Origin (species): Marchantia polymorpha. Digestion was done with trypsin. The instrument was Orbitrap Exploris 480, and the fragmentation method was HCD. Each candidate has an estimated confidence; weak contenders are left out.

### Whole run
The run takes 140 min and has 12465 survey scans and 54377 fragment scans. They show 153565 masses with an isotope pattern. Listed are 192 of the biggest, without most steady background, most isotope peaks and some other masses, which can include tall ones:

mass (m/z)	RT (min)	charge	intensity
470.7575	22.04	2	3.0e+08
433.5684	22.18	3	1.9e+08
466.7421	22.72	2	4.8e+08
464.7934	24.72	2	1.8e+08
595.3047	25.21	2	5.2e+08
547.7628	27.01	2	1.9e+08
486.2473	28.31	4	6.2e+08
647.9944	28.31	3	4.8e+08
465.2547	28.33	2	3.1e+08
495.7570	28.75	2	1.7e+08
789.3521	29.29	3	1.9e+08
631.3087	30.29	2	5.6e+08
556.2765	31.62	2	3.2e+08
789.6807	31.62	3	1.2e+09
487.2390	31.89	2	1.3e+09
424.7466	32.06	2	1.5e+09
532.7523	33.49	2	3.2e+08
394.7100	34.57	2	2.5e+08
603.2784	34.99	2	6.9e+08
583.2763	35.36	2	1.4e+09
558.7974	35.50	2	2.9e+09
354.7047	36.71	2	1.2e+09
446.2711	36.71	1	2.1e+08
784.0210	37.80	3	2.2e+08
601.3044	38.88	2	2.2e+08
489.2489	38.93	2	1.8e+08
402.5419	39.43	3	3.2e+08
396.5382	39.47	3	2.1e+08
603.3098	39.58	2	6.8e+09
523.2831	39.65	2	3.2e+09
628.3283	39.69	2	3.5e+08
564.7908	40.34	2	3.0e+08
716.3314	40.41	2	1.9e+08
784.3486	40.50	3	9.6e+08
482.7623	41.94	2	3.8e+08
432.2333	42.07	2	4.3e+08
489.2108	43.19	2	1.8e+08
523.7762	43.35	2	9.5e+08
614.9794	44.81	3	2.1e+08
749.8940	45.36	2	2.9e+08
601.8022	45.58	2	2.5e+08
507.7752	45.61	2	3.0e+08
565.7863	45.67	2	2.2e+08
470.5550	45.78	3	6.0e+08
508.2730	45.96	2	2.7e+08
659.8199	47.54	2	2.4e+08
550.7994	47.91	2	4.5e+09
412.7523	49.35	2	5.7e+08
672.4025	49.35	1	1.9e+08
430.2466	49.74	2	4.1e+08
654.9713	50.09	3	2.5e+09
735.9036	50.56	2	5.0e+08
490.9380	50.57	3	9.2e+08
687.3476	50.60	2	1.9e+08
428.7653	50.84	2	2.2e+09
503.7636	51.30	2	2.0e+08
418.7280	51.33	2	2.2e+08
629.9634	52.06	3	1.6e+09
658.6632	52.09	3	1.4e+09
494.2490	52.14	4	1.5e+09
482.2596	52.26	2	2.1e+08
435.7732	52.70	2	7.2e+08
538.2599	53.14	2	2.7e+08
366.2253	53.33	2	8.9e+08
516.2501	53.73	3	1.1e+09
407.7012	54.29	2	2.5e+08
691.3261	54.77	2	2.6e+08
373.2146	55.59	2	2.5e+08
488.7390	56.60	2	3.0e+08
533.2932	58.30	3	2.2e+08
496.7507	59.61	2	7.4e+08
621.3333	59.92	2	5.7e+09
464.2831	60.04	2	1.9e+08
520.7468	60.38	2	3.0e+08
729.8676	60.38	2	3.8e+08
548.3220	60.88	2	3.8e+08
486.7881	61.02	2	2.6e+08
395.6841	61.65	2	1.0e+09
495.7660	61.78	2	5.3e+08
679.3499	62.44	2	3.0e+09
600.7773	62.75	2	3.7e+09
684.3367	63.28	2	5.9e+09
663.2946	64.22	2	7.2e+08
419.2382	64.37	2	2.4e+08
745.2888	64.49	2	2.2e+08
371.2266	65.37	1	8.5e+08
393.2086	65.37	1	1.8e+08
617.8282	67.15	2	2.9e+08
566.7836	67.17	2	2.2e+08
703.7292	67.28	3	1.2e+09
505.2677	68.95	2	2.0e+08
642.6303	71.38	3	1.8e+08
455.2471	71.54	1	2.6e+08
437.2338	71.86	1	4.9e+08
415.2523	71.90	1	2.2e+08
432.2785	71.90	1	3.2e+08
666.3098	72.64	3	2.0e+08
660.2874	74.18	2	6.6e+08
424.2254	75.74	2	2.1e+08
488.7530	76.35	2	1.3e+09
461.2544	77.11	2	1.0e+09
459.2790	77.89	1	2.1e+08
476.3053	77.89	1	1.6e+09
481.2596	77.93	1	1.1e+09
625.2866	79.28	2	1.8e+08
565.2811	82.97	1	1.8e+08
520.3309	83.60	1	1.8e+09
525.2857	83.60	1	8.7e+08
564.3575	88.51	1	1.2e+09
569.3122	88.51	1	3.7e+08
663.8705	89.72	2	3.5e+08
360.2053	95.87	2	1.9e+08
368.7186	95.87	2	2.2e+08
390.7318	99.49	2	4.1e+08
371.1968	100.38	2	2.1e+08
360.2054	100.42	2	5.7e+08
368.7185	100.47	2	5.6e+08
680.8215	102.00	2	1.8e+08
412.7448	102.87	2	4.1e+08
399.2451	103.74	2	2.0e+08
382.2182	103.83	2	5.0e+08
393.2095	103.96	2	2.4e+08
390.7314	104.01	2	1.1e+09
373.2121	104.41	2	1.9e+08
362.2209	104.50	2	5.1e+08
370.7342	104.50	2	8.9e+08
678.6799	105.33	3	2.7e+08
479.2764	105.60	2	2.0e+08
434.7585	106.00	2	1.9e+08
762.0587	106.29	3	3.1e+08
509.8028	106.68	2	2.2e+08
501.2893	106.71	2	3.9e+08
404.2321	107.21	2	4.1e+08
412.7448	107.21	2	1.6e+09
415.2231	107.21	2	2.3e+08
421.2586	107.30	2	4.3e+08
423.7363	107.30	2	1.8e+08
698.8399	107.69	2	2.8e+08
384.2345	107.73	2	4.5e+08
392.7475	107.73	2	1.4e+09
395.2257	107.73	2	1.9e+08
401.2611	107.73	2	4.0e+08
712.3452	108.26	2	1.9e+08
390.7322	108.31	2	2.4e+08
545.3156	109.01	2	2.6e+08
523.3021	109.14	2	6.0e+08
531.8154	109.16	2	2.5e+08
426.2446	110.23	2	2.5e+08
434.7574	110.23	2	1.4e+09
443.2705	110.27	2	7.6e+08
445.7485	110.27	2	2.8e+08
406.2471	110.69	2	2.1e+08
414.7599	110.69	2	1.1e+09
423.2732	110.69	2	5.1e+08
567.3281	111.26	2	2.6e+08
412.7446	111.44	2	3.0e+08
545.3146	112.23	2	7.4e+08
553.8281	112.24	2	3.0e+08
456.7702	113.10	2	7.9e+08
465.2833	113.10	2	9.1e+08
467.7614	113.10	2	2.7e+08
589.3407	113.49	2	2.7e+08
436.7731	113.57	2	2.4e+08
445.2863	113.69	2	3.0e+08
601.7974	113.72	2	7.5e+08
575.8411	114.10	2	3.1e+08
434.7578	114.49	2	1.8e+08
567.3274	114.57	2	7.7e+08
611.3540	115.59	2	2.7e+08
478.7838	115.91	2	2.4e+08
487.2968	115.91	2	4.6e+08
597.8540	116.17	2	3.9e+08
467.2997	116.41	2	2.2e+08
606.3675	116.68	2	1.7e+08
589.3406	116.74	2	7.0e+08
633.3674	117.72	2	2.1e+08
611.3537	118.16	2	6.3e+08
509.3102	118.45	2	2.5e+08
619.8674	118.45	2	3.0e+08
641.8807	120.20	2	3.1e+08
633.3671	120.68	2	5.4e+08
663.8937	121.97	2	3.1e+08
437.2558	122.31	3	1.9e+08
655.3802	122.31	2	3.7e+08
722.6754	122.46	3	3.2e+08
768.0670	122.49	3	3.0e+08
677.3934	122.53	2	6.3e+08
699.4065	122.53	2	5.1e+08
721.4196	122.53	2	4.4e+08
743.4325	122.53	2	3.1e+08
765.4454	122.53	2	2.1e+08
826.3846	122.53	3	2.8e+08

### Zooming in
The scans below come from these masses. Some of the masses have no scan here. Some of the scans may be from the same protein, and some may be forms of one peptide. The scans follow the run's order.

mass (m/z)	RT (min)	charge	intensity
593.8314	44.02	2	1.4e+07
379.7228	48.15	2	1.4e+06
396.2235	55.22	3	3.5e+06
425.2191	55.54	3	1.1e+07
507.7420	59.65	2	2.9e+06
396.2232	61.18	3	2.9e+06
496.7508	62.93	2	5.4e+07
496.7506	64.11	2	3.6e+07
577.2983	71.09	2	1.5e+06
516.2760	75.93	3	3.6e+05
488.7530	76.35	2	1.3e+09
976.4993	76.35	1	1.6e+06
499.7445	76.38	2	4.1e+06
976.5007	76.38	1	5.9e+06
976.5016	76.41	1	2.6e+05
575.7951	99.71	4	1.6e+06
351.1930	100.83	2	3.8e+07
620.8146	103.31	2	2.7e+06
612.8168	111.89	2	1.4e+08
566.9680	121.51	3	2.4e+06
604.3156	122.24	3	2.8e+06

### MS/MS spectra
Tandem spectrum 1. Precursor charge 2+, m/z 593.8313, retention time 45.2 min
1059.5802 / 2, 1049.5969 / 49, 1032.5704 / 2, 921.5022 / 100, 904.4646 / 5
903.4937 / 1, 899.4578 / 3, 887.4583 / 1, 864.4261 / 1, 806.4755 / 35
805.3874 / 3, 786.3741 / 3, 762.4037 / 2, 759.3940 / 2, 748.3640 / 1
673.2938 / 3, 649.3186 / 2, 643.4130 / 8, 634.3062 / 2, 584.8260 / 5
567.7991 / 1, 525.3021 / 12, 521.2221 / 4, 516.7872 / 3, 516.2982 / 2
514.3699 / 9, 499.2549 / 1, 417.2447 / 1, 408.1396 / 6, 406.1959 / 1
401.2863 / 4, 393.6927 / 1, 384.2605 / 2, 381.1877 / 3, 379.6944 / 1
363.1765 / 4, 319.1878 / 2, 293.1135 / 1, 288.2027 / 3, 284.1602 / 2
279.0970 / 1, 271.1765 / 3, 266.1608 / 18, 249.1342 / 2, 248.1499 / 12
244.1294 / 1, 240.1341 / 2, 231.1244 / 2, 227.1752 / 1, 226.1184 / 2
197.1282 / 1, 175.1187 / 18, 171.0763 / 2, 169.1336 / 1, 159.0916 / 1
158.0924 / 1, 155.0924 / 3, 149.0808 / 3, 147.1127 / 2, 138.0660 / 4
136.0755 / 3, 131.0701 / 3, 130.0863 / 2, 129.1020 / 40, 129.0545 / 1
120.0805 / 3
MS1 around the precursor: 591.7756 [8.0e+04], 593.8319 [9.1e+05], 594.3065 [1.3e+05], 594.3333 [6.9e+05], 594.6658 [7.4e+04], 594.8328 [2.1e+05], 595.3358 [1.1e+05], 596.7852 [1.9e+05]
Peptide: HKDYEIIIR
Posterior probability: 99%
Identified fragments: 175.1187 -> y1 +R | 288.2027 -> y2 +I | 401.2863 -> y3 +I | 514.3699 -> y4 +I | 643.4130 -> y5 +E | 806.4755 -> y6 +Y | 921.5022 -> y7 +D | 1049.5969 -> y8 +K | 525.3021 -> y8^2+ | 266.1608 -> b2 +HK | 381.1877 -> b3 +D | 673.2938 -> b5 +YE | 786.3741 -> b6 +I | 393.6927 -> b6^2+ | 899.4578 -> b7 +I | 158.0924 -> y1-NH3 | 271.1765 -> y2-NH3 | 384.2605 -> y3-NH3 | 903.4937 -> y7-H2O | 1032.5704 -> y8-NH3 | 516.2982 -> y8-H2O^2+ | 516.7872 -> y8-NH3^2+ | 248.1499 -> b2-H2O | 249.1342 -> b2-NH3 | 363.1765 -> b3-H2O | 584.8260 -> prec-H2O^2+ | 227.1752 -> internal-II | 244.1294 -> internal-KD | 279.0970 -> internal-DY | 293.1135 -> internal-YE | 406.1959 -> internal-YEI | 408.1396 -> internal-DYE | 521.2221 -> internal-DYEI | 136.0755 -> Y immonium

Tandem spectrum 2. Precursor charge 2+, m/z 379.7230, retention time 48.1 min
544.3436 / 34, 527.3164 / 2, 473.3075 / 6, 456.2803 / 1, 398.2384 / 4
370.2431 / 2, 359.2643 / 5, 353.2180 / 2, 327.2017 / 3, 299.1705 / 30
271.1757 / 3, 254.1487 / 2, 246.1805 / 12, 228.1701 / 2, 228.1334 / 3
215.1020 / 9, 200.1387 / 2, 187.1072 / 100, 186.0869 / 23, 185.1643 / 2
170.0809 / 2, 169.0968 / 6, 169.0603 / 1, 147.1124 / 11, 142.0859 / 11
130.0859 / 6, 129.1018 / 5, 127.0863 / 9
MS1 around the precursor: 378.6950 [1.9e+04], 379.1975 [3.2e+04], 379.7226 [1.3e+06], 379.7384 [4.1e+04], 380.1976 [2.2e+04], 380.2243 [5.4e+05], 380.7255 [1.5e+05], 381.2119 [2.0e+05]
Peptide: DVANLVK
Posterior probability: 99%
Identified fragments: 147.1124 -> y1 +K | 246.1805 -> y2 +V | 359.2643 -> y3 +L | 473.3075 -> y4 +N | 544.3436 -> y5 +A | 215.1020 -> b2 +DV | 129.1018 -> y1-H2O | 130.0859 -> y1-NH3 | 228.1701 -> y2-H2O | 456.2803 -> y4-NH3 | 527.3164 -> y5-NH3 | 187.1072 -> a2 | 186.0869 -> internal-AN | 200.1387 -> internal-NL-CO | 228.1334 -> internal-NL | 299.1705 -> internal-ANL | 327.2017 -> internal-NLV | 398.2384 -> internal-VANL

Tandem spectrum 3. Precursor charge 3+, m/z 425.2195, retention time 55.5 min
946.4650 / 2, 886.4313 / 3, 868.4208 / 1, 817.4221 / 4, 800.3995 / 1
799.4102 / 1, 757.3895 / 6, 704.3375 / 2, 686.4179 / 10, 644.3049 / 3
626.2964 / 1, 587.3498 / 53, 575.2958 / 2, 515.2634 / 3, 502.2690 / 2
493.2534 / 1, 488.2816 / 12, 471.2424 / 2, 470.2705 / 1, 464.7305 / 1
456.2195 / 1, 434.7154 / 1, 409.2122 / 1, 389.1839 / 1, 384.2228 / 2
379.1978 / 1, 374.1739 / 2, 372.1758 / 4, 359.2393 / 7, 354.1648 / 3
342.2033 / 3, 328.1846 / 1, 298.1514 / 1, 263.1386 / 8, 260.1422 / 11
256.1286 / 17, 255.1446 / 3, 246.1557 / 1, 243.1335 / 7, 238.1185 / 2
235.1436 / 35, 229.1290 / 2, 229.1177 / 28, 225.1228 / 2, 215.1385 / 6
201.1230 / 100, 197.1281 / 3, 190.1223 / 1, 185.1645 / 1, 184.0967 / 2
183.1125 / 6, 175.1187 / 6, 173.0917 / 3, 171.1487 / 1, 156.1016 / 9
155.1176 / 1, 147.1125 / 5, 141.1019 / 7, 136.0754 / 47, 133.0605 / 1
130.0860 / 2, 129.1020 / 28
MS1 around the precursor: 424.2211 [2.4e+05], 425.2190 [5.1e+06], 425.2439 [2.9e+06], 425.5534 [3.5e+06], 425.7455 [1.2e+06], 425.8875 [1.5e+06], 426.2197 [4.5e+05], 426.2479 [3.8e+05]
Peptide: DIVELEM(ox)KH(ox)K
Posterior probability: 70%
Identified fragments: 147.1125 -> y1 +K | 575.2958 -> y4 +M(ox)KH(ox) | 704.3375 -> y5 +E | 817.4221 -> y6 +L | 409.2122 -> y6^2+ | 946.4650 -> y7 +E | 229.1177 -> b2 +DI | 328.1846 -> b3 +V | 129.1020 -> y1-H2O | 130.0860 -> y1-NH3 | 799.4102 -> y6-H2O | 800.3995 -> y6-NH3 | 464.7305 -> y7-H2O^2+ | 201.1230 -> a2 | 342.2033 -> internal-IVE | 354.1648 -> internal-ELE-H2O | 372.1758 -> internal-ELE | 471.2424 -> internal-VELE

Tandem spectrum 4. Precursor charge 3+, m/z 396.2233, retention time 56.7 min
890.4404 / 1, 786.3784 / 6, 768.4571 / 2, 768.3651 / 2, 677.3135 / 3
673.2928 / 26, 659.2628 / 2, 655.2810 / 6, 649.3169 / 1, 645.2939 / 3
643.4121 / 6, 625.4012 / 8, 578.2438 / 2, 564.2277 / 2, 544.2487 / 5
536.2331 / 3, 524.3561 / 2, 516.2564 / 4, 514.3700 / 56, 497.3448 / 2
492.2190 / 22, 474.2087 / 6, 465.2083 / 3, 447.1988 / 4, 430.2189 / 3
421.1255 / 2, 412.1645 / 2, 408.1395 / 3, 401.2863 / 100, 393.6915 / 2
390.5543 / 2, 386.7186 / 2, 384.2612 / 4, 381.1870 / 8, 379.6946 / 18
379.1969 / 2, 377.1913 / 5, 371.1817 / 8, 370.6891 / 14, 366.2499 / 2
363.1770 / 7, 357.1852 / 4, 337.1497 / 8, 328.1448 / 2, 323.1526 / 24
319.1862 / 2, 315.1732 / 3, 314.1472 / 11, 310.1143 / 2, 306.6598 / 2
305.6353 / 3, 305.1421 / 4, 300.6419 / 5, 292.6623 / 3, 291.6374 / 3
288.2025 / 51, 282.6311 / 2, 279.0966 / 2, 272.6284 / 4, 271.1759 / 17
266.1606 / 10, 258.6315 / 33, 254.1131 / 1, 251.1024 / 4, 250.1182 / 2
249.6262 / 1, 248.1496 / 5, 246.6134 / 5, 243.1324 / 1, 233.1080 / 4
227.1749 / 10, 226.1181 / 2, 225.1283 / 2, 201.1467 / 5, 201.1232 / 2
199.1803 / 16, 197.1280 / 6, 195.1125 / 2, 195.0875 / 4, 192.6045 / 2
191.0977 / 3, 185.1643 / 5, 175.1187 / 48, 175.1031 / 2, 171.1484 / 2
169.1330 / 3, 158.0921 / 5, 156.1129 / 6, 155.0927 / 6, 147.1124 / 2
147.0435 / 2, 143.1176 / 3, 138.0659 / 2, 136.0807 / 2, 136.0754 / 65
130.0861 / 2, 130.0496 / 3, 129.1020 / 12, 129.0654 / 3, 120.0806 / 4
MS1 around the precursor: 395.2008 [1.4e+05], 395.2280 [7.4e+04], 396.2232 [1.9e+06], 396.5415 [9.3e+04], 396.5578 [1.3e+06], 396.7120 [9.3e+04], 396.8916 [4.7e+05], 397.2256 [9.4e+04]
Same neutral mass as scan 1, in a different charge state, but 11 min later. Recurring here: that scan's b5, b6, b6^2+, y1, y2, y3, y4 and y5.
Peptide: HKDYEIIIR
Posterior probability: 99%
Identified fragments: 175.1187 -> y1 +R | 288.2025 -> y2 +I | 401.2863 -> y3 +I | 201.1467 -> y3^2+ | 514.3700 -> y4 +I | 643.4121 -> y5 +E | 266.1606 -> b2 +HK | 381.1870 -> b3 +D | 191.0977 -> b3^2+ | 544.2487 -> b4 +Y | 272.6284 -> b4^2+ | 673.2928 -> b5 +E | 337.1497 -> b5^2+ | 786.3784 -> b6 +I | 393.6915 -> b6^2+ | 158.0921 -> y1-NH3 | 271.1759 -> y2-NH3 | 384.2612 -> y3-NH3 | 497.3448 -> y4-NH3 | 625.4012 -> y5-H2O | 248.1496 -> b2-H2O | 363.1770 -> b3-H2O | 655.2810 -> b5-H2O | 328.1448 -> b5-H2O^2+ | 768.3651 -> b6-H2O | 516.2564 -> a4 | 645.2939 -> a5 | 199.1803 -> internal-II-CO | 227.1749 -> internal-II | 243.1324 -> internal-EI | 251.1024 -> internal-DY-CO | 279.0966 -> internal-DY | 408.1395 -> internal-DYE | 536.2331 -> internal-KDYE | 136.0754 -> Y immonium

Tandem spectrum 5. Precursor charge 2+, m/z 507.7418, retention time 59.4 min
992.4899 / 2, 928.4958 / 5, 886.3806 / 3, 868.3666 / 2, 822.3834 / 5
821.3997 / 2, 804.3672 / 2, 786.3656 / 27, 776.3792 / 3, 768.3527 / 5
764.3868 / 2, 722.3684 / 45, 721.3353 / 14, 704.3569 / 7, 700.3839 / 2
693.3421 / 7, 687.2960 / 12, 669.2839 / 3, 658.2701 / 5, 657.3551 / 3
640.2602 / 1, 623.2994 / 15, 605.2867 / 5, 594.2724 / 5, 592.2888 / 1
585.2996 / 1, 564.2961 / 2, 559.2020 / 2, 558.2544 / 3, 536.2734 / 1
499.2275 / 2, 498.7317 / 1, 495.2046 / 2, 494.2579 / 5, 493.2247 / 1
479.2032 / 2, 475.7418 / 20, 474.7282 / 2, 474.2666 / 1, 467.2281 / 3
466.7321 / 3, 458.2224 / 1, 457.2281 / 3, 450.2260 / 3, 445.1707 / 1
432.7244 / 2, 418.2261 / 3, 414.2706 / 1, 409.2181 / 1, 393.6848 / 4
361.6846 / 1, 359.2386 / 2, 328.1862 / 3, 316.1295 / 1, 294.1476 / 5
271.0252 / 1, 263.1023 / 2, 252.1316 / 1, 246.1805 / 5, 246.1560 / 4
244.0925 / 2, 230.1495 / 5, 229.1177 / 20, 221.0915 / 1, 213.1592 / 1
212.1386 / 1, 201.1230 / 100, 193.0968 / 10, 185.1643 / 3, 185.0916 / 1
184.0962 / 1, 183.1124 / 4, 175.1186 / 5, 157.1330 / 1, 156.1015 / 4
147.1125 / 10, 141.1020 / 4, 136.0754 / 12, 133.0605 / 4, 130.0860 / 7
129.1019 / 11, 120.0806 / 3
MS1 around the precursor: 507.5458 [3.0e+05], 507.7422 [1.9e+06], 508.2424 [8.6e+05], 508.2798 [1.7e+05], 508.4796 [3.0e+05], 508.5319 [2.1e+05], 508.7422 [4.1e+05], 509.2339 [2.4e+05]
Peptide: DIVELEM(ox)K and a sodium ion in place of a proton (+21.982 Da), position not fixed by the fragments
Posterior probability: 90%
Identified fragments: 147.1125 -> y1 +K | 294.1476 -> y2 +M(ox) | 445.1707 -> y3 +E(na) | 558.2544 -> y4 +L | 687.2960 -> y5 +E | 786.3656 -> y6 +V | 393.6848 -> y6^2+ | 450.2260 -> y7^2+ +I | 229.1177 -> b2 +DI | 328.1862 -> b3 +V | 457.2281 -> b4 +E | 721.3353 -> b6 +LE(na) | 868.3666 -> b7 +M(ox) | 129.1019 -> y1-H2O | 130.0860 -> y1-NH3 | 230.1495 -> y2-CH4SO | 494.2579 -> y4-CH4SO | 623.2994 -> y5-CH4SO | 669.2839 -> y5-H2O | 722.3684 -> y6-CH4SO | 768.3527 -> y6-H2O | 361.6846 -> y6-CH4SO^2+ | 418.2261 -> y7-CH4SO^2+ | 804.3672 -> b7-CH4SO | 201.1230 -> a2 | 693.3421 -> a6 | 475.7418 -> prec-CH4SO^2+ | 498.7317 -> prec-H2O^2+ | 499.2275 -> prec-NH3^2+ | 185.1643 -> internal-IV-CO | 213.1592 -> internal-IV | 493.2247 -> internal-VELE(na)

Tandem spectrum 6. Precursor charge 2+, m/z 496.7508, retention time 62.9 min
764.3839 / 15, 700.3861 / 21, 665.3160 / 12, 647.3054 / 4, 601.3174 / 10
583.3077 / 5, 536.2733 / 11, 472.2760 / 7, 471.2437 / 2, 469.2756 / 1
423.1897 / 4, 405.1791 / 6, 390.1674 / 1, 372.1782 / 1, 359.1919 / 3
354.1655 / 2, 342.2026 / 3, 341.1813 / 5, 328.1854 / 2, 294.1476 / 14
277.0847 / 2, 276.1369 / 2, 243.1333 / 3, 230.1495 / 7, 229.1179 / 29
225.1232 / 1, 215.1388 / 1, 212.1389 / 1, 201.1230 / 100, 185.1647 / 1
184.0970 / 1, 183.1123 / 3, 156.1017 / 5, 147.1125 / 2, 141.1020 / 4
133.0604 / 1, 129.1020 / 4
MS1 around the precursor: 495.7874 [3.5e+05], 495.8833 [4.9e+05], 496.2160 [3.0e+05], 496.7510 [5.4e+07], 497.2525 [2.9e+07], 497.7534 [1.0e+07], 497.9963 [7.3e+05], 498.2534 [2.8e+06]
Relative to scan 5, this peptide measures about 21.98 Da lighter. The peaks in common include that scan's b2, b3, y1 and y2. Shifted by that mass: that scan's y3 to 423.1897, y4 to 536.2733, y5 to 665.3160, y6 to 764.3839.
Peptide: DIVELEM(ox)K
Posterior probability: 99%
Identified fragments: 147.1125 -> y1 +K | 294.1476 -> y2 +M(ox) | 423.1897 -> y3 +E | 536.2733 -> y4 +L | 665.3160 -> y5 +E | 764.3839 -> y6 +V | 229.1179 -> b2 +DI | 328.1854 -> b3 +V | 129.1020 -> y1-H2O | 230.1495 -> y2-CH4SO | 276.1369 -> y2-H2O | 359.1919 -> y3-CH4SO | 405.1791 -> y3-H2O | 472.2760 -> y4-CH4SO | 601.3174 -> y5-CH4SO | 647.3054 -> y5-H2O | 700.3861 -> y6-CH4SO | 201.1230 -> a2 | 215.1388 -> internal-EL-CO | 225.1232 -> internal-EL-H2O | 243.1333 -> internal-EL | 277.0847 -> internal-EM(ox) | 342.2026 -> internal-IVE | 354.1655 -> internal-ELE-H2O | 372.1782 -> internal-ELE | 390.1674 -> internal-LEM(ox) | 471.2437 -> internal-VELE

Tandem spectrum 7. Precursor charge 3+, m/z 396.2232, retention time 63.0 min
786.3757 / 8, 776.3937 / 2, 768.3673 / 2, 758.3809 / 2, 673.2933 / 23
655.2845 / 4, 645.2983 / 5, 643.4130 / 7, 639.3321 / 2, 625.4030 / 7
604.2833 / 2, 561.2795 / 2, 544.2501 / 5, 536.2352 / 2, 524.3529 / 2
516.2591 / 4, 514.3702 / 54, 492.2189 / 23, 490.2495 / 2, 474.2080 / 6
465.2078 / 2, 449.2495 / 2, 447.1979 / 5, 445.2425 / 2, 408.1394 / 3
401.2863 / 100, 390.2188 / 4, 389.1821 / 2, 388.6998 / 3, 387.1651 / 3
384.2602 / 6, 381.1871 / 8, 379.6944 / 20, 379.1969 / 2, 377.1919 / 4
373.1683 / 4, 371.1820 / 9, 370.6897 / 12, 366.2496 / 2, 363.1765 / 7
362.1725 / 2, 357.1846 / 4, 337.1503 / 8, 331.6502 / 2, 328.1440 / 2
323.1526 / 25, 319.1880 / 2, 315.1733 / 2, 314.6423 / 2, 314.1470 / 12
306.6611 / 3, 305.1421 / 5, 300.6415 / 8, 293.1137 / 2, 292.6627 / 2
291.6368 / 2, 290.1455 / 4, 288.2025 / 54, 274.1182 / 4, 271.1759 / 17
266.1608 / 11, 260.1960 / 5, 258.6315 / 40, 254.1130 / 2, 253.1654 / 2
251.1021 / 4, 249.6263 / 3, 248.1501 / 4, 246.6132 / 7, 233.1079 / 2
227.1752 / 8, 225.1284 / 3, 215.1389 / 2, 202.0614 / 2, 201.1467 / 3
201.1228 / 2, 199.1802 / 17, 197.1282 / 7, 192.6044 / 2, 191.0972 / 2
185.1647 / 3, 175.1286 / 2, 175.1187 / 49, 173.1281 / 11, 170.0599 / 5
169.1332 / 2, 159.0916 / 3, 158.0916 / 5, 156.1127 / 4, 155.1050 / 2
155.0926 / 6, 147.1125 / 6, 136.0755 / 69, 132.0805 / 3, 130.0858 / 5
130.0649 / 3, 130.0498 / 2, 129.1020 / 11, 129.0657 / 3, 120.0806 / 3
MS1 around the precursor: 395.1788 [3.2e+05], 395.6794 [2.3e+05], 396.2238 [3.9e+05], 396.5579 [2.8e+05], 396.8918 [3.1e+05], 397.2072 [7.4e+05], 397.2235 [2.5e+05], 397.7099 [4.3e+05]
Same neutral mass as scan 1, at another charge, but 18 min later. Shared peaks include that scan's b3, b5, b6, y1, y2, y3, y4 and y5.
Peptide: HKDYEIIIR
Posterior probability: 99%
Identified fragments: 175.1187 -> y1 +R | 288.2025 -> y2 +I | 401.2863 -> y3 +I | 201.1467 -> y3^2+ | 514.3702 -> y4 +I | 643.4130 -> y5 +E | 266.1608 -> b2 +HK | 381.1871 -> b3 +D | 191.0972 -> b3^2+ | 544.2501 -> b4 +Y | 673.2933 -> b5 +E | 337.1503 -> b5^2+ | 786.3757 -> b6 +I | 158.0916 -> y1-NH3 | 271.1759 -> y2-NH3 | 384.2602 -> y3-NH3 | 625.4030 -> y5-H2O | 248.1501 -> b2-H2O | 363.1765 -> b3-H2O | 655.2845 -> b5-H2O | 328.1440 -> b5-H2O^2+ | 768.3673 -> b6-H2O | 516.2591 -> a4 | 645.2983 -> a5 | 758.3809 -> a6 | 390.2188 -> prec-H2O^3+ | 199.1802 -> internal-II-CO | 227.1752 -> internal-II | 293.1137 -> internal-YE | 408.1394 -> internal-DYE | 536.2352 -> internal-KDYE | 136.0755 -> Y immonium

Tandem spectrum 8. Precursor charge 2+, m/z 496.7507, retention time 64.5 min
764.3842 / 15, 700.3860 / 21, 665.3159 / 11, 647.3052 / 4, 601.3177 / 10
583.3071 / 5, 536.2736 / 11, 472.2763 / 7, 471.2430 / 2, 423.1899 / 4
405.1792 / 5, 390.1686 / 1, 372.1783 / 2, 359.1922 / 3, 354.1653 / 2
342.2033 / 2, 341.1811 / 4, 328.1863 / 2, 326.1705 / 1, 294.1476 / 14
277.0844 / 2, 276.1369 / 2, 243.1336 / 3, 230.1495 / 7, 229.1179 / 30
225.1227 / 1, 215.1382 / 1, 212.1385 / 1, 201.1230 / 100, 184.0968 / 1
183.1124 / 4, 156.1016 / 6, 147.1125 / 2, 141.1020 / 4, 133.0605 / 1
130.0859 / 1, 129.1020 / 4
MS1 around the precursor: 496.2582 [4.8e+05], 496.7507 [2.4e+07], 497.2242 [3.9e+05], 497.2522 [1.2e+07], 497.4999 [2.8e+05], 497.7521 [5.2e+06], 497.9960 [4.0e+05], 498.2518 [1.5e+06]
The same precursor as scan 6, but 2 min later. The peaks in common include that scan's b2, b3, y1, y2, y3, y4, y5 and y6.
Peptide: DIVELEM(ox)K
Posterior probability: 99%
Identified fragments: 147.1125 -> y1 +K | 294.1476 -> y2 +M(ox) | 423.1899 -> y3 +E | 536.2736 -> y4 +L | 665.3159 -> y5 +E | 764.3842 -> y6 +V | 229.1179 -> b2 +DI | 328.1863 -> b3 +V | 129.1020 -> y1-H2O | 130.0859 -> y1-NH3 | 230.1495 -> y2-CH4SO | 276.1369 -> y2-H2O | 359.1922 -> y3-CH4SO | 405.1792 -> y3-H2O | 472.2763 -> y4-CH4SO | 601.3177 -> y5-CH4SO | 647.3052 -> y5-H2O | 700.3860 -> y6-CH4SO | 201.1230 -> a2 | 215.1382 -> internal-EL-CO | 225.1227 -> internal-EL-H2O | 243.1336 -> internal-EL | 277.0844 -> internal-EM(ox) | 342.2033 -> internal-IVE | 354.1653 -> internal-ELE-H2O | 372.1783 -> internal-ELE | 390.1686 -> internal-LEM(ox) | 471.2430 -> internal-VELE

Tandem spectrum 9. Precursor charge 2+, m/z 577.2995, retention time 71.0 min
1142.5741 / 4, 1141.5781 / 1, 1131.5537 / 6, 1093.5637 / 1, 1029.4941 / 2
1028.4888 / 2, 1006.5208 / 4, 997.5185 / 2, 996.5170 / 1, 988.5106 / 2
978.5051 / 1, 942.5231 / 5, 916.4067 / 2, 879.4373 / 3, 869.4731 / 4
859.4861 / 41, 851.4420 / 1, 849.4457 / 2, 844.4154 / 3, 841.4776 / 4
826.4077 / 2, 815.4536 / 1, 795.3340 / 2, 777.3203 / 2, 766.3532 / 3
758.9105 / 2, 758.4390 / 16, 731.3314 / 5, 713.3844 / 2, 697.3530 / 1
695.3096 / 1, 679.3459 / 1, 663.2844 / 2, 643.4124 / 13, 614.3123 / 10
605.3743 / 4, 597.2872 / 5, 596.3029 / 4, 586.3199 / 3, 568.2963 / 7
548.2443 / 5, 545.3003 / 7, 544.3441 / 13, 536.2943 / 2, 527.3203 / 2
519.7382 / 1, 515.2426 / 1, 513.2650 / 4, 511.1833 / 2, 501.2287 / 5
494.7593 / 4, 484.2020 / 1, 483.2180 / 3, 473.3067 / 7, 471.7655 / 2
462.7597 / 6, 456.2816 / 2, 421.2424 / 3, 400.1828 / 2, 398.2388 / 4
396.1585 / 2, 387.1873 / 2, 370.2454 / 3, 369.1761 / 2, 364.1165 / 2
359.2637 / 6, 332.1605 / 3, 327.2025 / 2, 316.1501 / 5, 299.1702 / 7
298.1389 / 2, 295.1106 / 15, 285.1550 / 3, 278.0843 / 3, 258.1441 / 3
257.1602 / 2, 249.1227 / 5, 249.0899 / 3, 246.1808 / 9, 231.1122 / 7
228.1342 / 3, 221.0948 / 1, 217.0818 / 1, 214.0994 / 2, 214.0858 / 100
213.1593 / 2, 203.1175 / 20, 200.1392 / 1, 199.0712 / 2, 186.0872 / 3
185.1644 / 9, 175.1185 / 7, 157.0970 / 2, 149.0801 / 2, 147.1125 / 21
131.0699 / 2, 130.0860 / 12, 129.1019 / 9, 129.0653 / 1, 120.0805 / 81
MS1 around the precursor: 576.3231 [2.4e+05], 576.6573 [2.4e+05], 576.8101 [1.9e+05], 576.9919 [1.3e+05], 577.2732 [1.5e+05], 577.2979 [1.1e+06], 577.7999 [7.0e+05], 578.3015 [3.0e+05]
Compared with scan 2, the neutral mass is about 395.15 Da heavier. Recurring here: that scan's y1, y2, y3, y4 and y5.
Peptide: FM(ox)TDVANLVK
Posterior probability: 99%
Identified fragments: 147.1125 -> y1 +K | 246.1808 -> y2 +V | 359.2637 -> y3 +L | 473.3067 -> y4 +N | 544.3441 -> y5 +A | 643.4124 -> y6 +V | 758.4390 -> y7 +D | 859.4861 -> y8 +T | 1006.5208 -> y9 +M(ox) | 295.1106 -> b2 +FM(ox) | 396.1585 -> b3 +T | 511.1833 -> b4 +D | 795.3340 -> b7 +VAN | 129.1019 -> y1-H2O | 130.0860 -> y1-NH3 | 456.2816 -> y4-NH3 | 527.3203 -> y5-NH3 | 841.4776 -> y8-H2O | 421.2424 -> y8-H2O^2+ | 942.5231 -> y9-CH4SO | 988.5106 -> y9-H2O | 494.7593 -> y9-H2O^2+ | 231.1122 -> b2-CH4SO | 332.1605 -> b3-CH4SO | 663.2844 -> b6-H2O | 731.3314 -> b7-CH4SO | 777.3203 -> b7-H2O | 844.4154 -> b8-CH4SO | 545.3003 -> prec-CH4SO^2+ | 568.2963 -> prec-H2O^2+ | 185.1644 -> internal-LV-CO | 186.0872 -> internal-AN | 199.0712 -> internal-TD-H2O | 200.1392 -> internal-NL-CO | 213.1593 -> internal-LV | 217.0818 -> internal-TD | 221.0948 -> internal-M(ox)T-CO | 228.1342 -> internal-NL | 249.0899 -> internal-M(ox)T | 285.1550 -> internal-VAN | 298.1389 -> internal-TDV-H2O | 299.1702 -> internal-ANL | 316.1501 -> internal-TDV | 327.2025 -> internal-NLV | 364.1165 -> internal-M(ox)TD | 387.1873 -> internal-TDVA | 398.2388 -> internal-VANL | 400.1828 -> internal-DVAN | 120.0805 -> F immonium

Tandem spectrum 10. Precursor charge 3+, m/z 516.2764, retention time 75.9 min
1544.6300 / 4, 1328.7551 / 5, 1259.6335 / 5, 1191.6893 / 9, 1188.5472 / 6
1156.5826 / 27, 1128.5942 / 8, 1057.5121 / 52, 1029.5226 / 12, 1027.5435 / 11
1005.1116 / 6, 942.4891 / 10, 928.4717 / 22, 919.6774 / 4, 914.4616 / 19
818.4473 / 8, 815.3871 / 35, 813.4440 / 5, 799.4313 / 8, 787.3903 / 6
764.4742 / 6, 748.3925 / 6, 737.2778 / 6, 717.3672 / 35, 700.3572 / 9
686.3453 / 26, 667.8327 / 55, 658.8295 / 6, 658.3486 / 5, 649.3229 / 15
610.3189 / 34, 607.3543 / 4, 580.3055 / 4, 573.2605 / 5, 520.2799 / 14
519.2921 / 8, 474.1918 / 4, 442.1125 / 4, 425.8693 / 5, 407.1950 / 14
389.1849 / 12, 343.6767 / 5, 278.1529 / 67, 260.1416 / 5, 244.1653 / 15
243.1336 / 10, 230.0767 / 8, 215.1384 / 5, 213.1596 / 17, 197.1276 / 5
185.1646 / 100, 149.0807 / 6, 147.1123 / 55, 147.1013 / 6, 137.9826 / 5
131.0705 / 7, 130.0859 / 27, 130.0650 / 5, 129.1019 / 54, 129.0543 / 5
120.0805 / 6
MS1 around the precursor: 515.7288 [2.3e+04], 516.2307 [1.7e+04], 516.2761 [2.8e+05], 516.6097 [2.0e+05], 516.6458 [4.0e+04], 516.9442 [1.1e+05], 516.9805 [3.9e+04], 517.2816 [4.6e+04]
Peptide: LVDSRDIVELEMK
Posterior probability: 99%
Identified fragments: 147.1123 -> y1 +K | 278.1529 -> y2 +M | 407.1950 -> y3 +E | 520.2799 -> y4 +L | 649.3229 -> y5 +E | 748.3925 -> y6 +V | 610.3189 -> y10^2+ | 667.8327 -> y11^2+ +D | 717.3672 -> y12^2+ +V | 213.1596 -> b2 +LV | 686.3453 -> b6 | 343.6767 -> b6^2+ | 799.4313 -> b7 +I | 1027.5435 -> b9 +VE | 129.1019 -> y1-H2O | 130.0859 -> y1-NH3 | 260.1416 -> y2-H2O | 389.1849 -> y3-H2O | 658.8295 -> y11-H2O^2+ | 185.1646 -> a2 | 658.3486 -> a6 | 215.1384 -> internal-EL-CO | 243.1336 -> internal-EL | 474.1918 -> internal-DSRD

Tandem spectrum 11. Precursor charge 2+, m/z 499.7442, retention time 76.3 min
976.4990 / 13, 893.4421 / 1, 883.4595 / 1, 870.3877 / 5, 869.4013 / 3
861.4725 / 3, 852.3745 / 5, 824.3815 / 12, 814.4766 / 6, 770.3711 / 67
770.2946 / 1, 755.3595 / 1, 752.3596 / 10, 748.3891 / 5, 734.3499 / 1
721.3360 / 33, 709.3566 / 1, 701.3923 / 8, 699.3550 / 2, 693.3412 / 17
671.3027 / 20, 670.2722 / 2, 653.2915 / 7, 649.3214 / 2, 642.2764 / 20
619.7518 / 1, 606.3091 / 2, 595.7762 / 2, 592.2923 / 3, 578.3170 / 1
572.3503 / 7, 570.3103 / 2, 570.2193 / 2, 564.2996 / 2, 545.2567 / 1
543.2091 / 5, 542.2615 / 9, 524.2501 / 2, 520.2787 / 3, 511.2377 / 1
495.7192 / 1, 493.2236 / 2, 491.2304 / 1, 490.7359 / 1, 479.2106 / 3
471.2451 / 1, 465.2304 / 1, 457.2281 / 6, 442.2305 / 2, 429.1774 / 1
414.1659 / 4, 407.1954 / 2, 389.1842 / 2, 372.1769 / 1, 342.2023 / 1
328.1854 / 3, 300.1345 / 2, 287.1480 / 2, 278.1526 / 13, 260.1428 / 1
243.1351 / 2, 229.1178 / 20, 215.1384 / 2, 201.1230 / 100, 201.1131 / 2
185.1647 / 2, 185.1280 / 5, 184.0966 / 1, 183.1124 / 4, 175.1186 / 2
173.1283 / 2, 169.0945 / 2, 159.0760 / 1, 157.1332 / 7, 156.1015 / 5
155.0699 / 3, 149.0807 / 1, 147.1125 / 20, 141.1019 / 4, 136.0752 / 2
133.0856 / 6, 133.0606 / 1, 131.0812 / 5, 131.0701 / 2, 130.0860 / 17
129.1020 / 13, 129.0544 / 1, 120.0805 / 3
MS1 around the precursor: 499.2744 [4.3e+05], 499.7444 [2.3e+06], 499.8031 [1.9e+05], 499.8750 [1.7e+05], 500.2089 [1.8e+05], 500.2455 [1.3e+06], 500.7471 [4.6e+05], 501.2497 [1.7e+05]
Compared with scan 5, the neutral mass is about 16.00 Da lighter. Recurring here: that scan's b2, b3, b4, b6 and y1. Shifted by that mass: that scan's b7 to 852.3745, y2 to 278.1526, y3 to 429.1774, y4 to 542.2615, y5 to 671.3027.
Peptide: DIVELEMK with a sodium ion in place of a proton (+21.982 Da); the site is not settled
Posterior probability: 90%
Identified fragments: 147.1125 -> y1 +K | 278.1526 -> y2 +M | 429.1774 -> y3 +E(na) | 542.2615 -> y4 +L | 671.3027 -> y5 +E | 770.3711 -> y6 +V | 883.4595 -> y7 +I | 442.2305 -> y7^2+ | 229.1178 -> b2 +DI | 328.1854 -> b3 +V | 457.2281 -> b4 +E | 570.3103 -> b5 +L | 721.3360 -> b6 +E(na) | 852.3745 -> b7 +M | 129.1020 -> y1-H2O | 130.0860 -> y1-NH3 | 260.1428 -> y2-H2O | 524.2501 -> y4-H2O | 653.2915 -> y5-H2O | 752.3596 -> y6-H2O | 201.1230 -> a2 | 693.3412 -> a6 | 824.3815 -> a7 | 490.7359 -> prec-H2O^2+ | 491.2304 -> prec-NH3^2+ | 215.1384 -> internal-EL-CO | 243.1351 -> internal-EL | 342.2023 -> internal-IVE | 493.2236 -> internal-VELE(na)

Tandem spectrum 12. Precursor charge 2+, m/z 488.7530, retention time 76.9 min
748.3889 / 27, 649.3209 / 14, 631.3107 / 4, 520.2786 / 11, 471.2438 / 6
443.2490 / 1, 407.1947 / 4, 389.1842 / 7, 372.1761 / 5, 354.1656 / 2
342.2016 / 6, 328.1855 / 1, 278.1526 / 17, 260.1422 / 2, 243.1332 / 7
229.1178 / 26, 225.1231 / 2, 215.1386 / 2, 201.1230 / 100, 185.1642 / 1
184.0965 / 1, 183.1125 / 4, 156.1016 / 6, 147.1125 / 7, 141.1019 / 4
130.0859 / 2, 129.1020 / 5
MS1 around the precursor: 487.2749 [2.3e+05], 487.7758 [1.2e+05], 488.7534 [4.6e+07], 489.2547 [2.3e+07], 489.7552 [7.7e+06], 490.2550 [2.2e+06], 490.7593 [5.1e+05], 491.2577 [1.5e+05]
Against scan 8, this peptide measures about 16.00 Da lighter. The peaks in common include scan 8's b2, b3 and y1. Shifted by that mass: scan 8's y2 to 278.1526, y3 to 407.1947, y4 to 520.2786, y5 to 649.3209, y6 to 748.3889.
Peptide: DIVELEMK
Posterior probability: 99%
Identified fragments: 147.1125 -> y1 +K | 278.1526 -> y2 +M | 407.1947 -> y3 +E | 520.2786 -> y4 +L | 649.3209 -> y5 +E | 748.3889 -> y6 +V | 229.1178 -> b2 +DI | 328.1855 -> b3 +V | 129.1020 -> y1-H2O | 130.0859 -> y1-NH3 | 260.1422 -> y2-H2O | 389.1842 -> y3-H2O | 631.3107 -> y5-H2O | 201.1230 -> a2 | 215.1386 -> internal-EL-CO | 225.1231 -> internal-EL-H2O | 243.1332 -> internal-EL | 342.2016 -> internal-IVE | 354.1656 -> internal-ELE-H2O | 372.1761 -> internal-ELE | 471.2438 -> internal-VELE

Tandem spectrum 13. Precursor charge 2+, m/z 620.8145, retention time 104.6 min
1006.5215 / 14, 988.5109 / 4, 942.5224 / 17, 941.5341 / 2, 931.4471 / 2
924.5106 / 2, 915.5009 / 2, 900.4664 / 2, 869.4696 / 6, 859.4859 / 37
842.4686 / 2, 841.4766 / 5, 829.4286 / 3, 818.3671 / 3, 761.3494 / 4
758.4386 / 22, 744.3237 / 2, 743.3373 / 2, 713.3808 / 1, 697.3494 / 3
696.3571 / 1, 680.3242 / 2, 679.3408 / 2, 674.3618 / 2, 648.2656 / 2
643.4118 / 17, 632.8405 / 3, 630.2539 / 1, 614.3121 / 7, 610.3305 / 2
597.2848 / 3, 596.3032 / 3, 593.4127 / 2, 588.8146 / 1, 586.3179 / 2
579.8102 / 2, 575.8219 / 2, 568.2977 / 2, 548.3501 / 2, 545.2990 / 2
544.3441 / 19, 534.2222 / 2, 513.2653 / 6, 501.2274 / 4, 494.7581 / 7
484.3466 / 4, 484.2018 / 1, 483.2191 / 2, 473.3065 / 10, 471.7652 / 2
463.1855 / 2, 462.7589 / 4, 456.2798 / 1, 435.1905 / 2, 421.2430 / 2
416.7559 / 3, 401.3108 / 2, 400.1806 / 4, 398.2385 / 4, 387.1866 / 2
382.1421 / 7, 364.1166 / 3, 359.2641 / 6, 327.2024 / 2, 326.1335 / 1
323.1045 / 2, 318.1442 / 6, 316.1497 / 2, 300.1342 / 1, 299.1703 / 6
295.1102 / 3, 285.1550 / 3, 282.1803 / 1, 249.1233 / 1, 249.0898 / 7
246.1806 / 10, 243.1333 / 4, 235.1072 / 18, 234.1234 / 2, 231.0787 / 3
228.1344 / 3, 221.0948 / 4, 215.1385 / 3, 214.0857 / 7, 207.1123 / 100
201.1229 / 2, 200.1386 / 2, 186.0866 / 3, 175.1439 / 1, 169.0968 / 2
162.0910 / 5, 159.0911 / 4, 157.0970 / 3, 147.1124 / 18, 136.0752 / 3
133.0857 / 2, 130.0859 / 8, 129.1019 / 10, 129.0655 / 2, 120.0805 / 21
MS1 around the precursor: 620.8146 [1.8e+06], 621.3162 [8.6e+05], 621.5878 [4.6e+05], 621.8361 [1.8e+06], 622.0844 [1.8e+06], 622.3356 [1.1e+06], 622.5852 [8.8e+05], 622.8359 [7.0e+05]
Against scan 9, the neutral mass is about 87.03 Da heavier. Recurring here: that scan's y2, y3, y4, y5, y6, y7, y8 and y9. Shifted by that mass: scan 9's b2 to 382.1421 (b3 here).
Peptide: SFM(ox)TDVANLVK
Posterior probability: 99%
Identified fragments: 147.1124 -> y1 +K | 246.1806 -> y2 +V | 359.2641 -> y3 +L | 473.3065 -> y4 +N | 544.3441 -> y5 +A | 643.4118 -> y6 +V | 758.4386 -> y7 +D | 859.4859 -> y8 +T | 1006.5215 -> y9 +M(ox) | 235.1072 -> b2 +SF | 382.1421 -> b3 +M(ox) | 129.1019 -> y1-H2O | 130.0859 -> y1-NH3 | 456.2798 -> y4-NH3 | 841.4766 -> y8-H2O | 421.2430 -> y8-H2O^2+ | 942.5224 -> y9-CH4SO | 988.5109 -> y9-H2O | 494.7581 -> y9-H2O^2+ | 568.2977 -> y10-H2O^2+ | 318.1442 -> b3-CH4SO | 818.3671 -> b8-CH4SO | 931.4471 -> b9-CH4SO | 207.1123 -> a2 | 588.8146 -> prec-CH4SO^2+ | 186.0866 -> internal-AN | 200.1386 -> internal-NL-CO | 221.0948 -> internal-M(ox)T-CO | 228.1344 -> internal-NL | 231.0787 -> internal-M(ox)T-H2O | 249.0898 -> internal-M(ox)T | 285.1550 -> internal-VAN | 295.1102 -> internal-FM(ox) | 299.1703 -> internal-ANL | 316.1497 -> internal-TDV | 327.2024 -> internal-NLV | 364.1166 -> internal-M(ox)TD | 387.1866 -> internal-TDVA | 398.2385 -> internal-VANL | 400.1806 -> internal-DVAN | 463.1855 -> internal-M(ox)TDV | 120.0805 -> F immonium

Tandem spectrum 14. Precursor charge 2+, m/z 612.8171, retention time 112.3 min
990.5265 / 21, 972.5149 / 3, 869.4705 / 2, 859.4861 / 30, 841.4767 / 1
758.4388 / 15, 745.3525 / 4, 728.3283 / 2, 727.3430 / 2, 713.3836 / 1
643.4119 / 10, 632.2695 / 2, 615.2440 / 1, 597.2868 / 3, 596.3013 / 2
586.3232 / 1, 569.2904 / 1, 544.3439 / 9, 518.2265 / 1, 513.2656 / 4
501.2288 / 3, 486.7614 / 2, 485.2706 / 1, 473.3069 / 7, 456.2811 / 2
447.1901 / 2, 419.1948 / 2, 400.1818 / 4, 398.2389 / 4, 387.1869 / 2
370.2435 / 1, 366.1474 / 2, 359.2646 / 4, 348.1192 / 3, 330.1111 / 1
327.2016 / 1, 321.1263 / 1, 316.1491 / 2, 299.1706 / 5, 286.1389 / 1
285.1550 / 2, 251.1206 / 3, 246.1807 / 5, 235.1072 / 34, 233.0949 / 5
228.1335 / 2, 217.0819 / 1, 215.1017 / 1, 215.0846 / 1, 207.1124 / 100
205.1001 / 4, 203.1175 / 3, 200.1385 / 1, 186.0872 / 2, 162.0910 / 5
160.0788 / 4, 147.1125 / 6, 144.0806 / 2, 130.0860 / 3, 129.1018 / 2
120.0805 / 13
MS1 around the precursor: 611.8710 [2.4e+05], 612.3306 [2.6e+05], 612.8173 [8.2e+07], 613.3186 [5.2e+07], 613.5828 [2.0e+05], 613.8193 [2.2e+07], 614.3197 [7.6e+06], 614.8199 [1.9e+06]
Compared with scan 13, this peptide measures about 15.99 Da lighter. The peaks in common include that scan's y1, y2, y3, y4, y5, y6, y7 and y8. Moved by the same mass: scan 13's b3 to 366.1474, y9 to 990.5265.
Peptide: SFMTDVANLVK
Posterior probability: 99%
Identified fragments: 147.1125 -> y1 +K | 246.1807 -> y2 +V | 359.2646 -> y3 +L | 473.3069 -> y4 +N | 544.3439 -> y5 +A | 643.4119 -> y6 +V | 758.4388 -> y7 +D | 859.4861 -> y8 +T | 990.5265 -> y9 +M | 235.1072 -> b2 +SF | 366.1474 -> b3 +M | 129.1018 -> y1-H2O | 130.0860 -> y1-NH3 | 456.2811 -> y4-NH3 | 841.4767 -> y8-H2O | 972.5149 -> y9-H2O | 486.7614 -> y9-H2O^2+ | 207.1124 -> a2 | 186.0872 -> internal-AN | 200.1385 -> internal-NL-CO | 205.1001 -> internal-MT-CO | 215.0846 -> internal-MT-H2O | 215.1017 -> internal-DV | 217.0819 -> internal-TD | 228.1335 -> internal-NL | 233.0949 -> internal-MT | 285.1550 -> internal-VAN | 286.1389 -> internal-DVA | 299.1706 -> internal-ANL | 316.1491 -> internal-TDV | 327.2016 -> internal-NLV | 330.1111 -> internal-MTD-H2O | 348.1192 -> internal-MTD | 387.1869 -> internal-TDVA | 398.2389 -> internal-VANL | 400.1818 -> internal-DVAN | 447.1901 -> internal-MTDV | 120.0805 -> F immonium

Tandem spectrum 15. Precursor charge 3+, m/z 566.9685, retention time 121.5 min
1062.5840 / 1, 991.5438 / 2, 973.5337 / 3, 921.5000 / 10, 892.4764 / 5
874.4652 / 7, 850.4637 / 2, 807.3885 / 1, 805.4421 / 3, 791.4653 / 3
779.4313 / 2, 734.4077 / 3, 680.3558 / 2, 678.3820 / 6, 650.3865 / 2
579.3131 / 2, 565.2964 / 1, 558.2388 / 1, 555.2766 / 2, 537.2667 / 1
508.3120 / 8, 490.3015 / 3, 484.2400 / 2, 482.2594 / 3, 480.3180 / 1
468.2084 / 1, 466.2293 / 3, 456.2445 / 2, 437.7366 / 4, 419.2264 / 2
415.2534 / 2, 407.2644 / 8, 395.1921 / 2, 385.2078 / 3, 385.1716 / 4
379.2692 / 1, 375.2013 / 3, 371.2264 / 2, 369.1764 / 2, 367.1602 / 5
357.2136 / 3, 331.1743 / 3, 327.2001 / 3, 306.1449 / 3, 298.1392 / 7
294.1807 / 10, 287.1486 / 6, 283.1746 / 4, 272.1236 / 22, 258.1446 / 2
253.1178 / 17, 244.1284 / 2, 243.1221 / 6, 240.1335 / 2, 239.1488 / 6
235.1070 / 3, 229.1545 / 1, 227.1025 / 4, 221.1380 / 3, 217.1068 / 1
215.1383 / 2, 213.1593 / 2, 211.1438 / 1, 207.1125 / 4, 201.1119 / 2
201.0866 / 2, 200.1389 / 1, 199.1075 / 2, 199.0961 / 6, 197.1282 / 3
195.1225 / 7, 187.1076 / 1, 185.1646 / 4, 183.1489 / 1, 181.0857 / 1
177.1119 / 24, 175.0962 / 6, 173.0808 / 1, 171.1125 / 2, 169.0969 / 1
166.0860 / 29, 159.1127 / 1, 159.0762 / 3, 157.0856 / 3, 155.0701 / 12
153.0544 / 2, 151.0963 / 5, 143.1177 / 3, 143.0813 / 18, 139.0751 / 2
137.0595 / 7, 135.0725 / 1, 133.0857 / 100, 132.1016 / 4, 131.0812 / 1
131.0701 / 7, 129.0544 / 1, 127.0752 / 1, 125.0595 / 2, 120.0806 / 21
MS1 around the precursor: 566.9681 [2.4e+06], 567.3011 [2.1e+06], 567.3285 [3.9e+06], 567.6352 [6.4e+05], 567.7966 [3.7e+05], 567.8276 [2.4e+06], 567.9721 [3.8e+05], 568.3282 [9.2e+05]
Peptide: AAEIPPVLTPEASVASF
Posterior probability: 99%
Identified fragments: 166.0860 -> y1 +F | 253.1178 -> y2 +S | 807.3885 -> y8 | 143.0813 -> b2 +AA | 272.1236 -> b3 +E | 385.2078 -> b4 +I | 482.2594 -> b5 +P | 579.3131 -> b6 +P | 678.3820 -> b7 +V | 791.4653 -> b8 +L | 235.1070 -> y2-H2O | 306.1449 -> y3-H2O | 244.1284 -> a3 | 357.2136 -> a4 | 650.3865 -> a7 | 240.1335 -> internal-ASV-H2O | 258.1446 -> internal-ASV | 294.1807 -> internal-PPV | 298.1392 -> internal-PEA | 385.1716 -> internal-PEAS | 407.2644 -> internal-IPPV | 484.2400 -> internal-PEASV | 508.3120 -> internal-PPVLT | 555.2766 -> internal-PEASVA | 120.0806 -> F immonium

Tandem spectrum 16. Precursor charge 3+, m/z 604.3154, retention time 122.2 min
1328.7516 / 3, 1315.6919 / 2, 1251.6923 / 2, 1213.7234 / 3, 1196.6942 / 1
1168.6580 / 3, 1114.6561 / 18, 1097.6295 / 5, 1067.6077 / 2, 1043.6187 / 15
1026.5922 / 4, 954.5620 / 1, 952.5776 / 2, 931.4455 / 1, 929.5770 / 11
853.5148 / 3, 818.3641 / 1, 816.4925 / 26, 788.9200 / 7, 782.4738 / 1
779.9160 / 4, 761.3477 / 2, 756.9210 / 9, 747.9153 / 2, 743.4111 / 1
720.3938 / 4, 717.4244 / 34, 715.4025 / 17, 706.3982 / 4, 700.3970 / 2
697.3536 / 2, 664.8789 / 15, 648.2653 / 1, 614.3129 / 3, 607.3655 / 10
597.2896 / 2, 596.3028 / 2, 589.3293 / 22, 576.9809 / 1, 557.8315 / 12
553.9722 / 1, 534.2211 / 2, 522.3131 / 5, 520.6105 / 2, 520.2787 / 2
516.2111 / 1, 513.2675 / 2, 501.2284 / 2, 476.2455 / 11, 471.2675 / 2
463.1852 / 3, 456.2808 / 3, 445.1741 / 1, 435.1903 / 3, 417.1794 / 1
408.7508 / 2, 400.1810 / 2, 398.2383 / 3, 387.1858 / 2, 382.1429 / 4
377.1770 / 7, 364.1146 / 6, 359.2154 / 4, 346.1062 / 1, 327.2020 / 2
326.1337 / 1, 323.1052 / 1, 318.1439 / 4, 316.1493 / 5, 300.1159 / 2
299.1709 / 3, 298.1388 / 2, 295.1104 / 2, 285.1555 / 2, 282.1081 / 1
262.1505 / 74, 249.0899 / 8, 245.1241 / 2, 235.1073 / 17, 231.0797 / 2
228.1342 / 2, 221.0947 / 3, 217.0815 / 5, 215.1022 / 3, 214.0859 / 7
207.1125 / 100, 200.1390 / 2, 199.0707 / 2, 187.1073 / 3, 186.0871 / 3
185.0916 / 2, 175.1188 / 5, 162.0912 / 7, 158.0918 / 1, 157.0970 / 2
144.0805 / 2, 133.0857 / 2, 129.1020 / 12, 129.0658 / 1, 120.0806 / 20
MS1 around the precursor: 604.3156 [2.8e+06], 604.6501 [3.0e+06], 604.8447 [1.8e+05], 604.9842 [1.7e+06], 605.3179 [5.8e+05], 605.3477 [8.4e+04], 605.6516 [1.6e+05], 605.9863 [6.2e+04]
Against scan 13, this peptide measures about 570.31 Da heavier. The peaks in common include that scan's b2 and b3. Moved by the same mass: that scan's y1 to 717.4244 (y6 here), y2 to 816.4925 (y7 here), y3 to 929.5770 (y8 here), y4 to 1043.6187 (y9 here), y5 to 1114.6561 (y10 here).
Peptide: SFM(ox)TDVANLVKLVDSR
Posterior probability: 99%
Identified fragments: 175.1188 -> y1 +R | 262.1505 -> y2 +S | 377.1770 -> y3 +D | 476.2455 -> y4 +V | 589.3293 -> y5 +L | 717.4244 -> y6 +K | 359.2154 -> y6^2+ | 816.4925 -> y7 +V | 408.7508 -> y7^2+ | 929.5770 -> y8 +L | 1043.6187 -> y9 +N | 522.3131 -> y9^2+ | 1114.6561 -> y10 +A | 557.8315 -> y10^2+ | 1213.7234 -> y11 +V | 607.3655 -> y11^2+ | 1328.7516 -> y12 +D | 664.8789 -> y12^2+ | 715.4025 -> y13^2+ +T | 788.9200 -> y14^2+ +M(ox) | 235.1073 -> b2 +SF | 382.1429 -> b3 +M(ox) | 158.0918 -> y1-NH3 | 245.1241 -> y2-NH3 | 700.3970 -> y6-NH3 | 1026.5922 -> y9-NH3 | 1097.6295 -> y10-NH3 | 1196.6942 -> y11-NH3 | 706.3982 -> y13-H2O^2+ | 756.9210 -> y14-CH4SO^2+ | 779.9160 -> y14-H2O^2+ | 318.1439 -> b3-CH4SO | 534.2211 -> b5-CH4SO | 818.3641 -> b8-CH4SO | 931.4455 -> b9-CH4SO | 207.1125 -> a2 | 186.0871 -> internal-AN | 187.1073 -> internal-DV-CO | 199.0707 -> internal-TD-H2O | 200.1390 -> internal-NL-CO | 215.1022 -> internal-DV | 217.0815 -> internal-TD | 221.0947 -> internal-M(ox)T-CO | 228.1342 -> internal-NL | 231.0797 -> internal-M(ox)T-H2O | 249.0899 -> internal-M(ox)T | 285.1555 -> internal-VAN | 295.1104 -> internal-FM(ox) | 298.1388 -> internal-TDV-H2O | 299.1709 -> internal-ANL | 316.1493 -> internal-TDV | 327.2020 -> internal-NLV | 346.1062 -> internal-M(ox)TD-H2O | 364.1146 -> internal-M(ox)TD | 387.1858 -> internal-TDVA | 398.2383 -> internal-VANL | 400.1810 -> internal-DVAN | 456.2808 -> internal-KLVD | 463.1852 -> internal-M(ox)TDV | 120.0806 -> F immonium

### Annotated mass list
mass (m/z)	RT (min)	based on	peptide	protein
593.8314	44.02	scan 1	HKDYEIIIR	Biotin carboxyl carrier protein of acetyl-CoA carboxylase (A0A176VKB0)
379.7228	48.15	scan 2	DVANLVK	Biotin carboxyl carrier protein of acetyl-CoA carboxylase (A0A176VKB0)
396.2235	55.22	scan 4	HKDYEIIIR	Biotin carboxyl carrier protein of acetyl-CoA carboxylase (A0A176VKB0)
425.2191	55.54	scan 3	DIVELEM(ox)KH(ox)K (uncertain)	Biotin carboxyl carrier protein of acetyl-CoA carboxylase (A0A176VKB0), if the peptide is right
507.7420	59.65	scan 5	DIVELEM(ox)K plus a sodium ion in place of a proton (+21.982 Da), site not determined	Biotin carboxyl carrier protein of acetyl-CoA carboxylase (A0A176VKB0)
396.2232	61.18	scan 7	HKDYEIIIR	Biotin carboxyl carrier protein of acetyl-CoA carboxylase (A0A176VKB0)
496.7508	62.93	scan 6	DIVELEM(ox)K	Biotin carboxyl carrier protein of acetyl-CoA carboxylase (A0A176VKB0)
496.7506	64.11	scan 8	DIVELEM(ox)K	Biotin carboxyl carrier protein of acetyl-CoA carboxylase (A0A176VKB0)
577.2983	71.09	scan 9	FM(ox)TDVANLVK	Biotin carboxyl carrier protein of acetyl-CoA carboxylase (A0A176VKB0)
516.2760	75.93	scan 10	LVDSRDIVELEMK	Biotin carboxyl carrier protein of acetyl-CoA carboxylase (A0A176VKB0)
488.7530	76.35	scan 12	DIVELEMK	Biotin carboxyl carrier protein of acetyl-CoA carboxylase (A0A176VKB0)
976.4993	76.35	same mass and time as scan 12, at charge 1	DIVELEMK	Biotin carboxyl carrier protein of acetyl-CoA carboxylase (A0A176VKB0)
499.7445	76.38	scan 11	DIVELEMK, carrying a sodium ion in place of a proton (+21.982 Da) at an undetermined site	Biotin carboxyl carrier protein of acetyl-CoA carboxylase (A0A176VKB0)
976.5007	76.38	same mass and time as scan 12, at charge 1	DIVELEMK	Biotin carboxyl carrier protein of acetyl-CoA carboxylase (A0A176VKB0)
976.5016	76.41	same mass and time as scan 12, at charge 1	DIVELEMK	Biotin carboxyl carrier protein of acetyl-CoA carboxylase (A0A176VKB0)
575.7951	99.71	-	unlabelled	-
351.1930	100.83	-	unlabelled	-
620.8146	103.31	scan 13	SFM(ox)TDVANLVK	Biotin carboxyl carrier protein of acetyl-CoA carboxylase (A0A176VKB0)
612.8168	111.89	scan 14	SFMTDVANLVK	Biotin carboxyl carrier protein of acetyl-CoA carboxylase (A0A176VKB0)
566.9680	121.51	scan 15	AAEIPPVLTPEASVASF	Biotin carboxyl carrier protein of acetyl-CoA carboxylase (A0A176VKB0)
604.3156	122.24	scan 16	SFM(ox)TDVANLVKLVDSR	Biotin carboxyl carrier protein of acetyl-CoA carboxylase (A0A176VKB0)

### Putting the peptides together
- Scans 1, 2, 4, 5, 6, 7, 8, 9, 10, 11, 12, 13, 14, 15 and 16: 8 peptides of Biotin carboxyl carrier protein of acetyl-CoA carboxylase (AXG93_3932s1090, A0A176VKB0). These scans cover residues 86-133 of its 275 residues. Scan 3 may belong here too.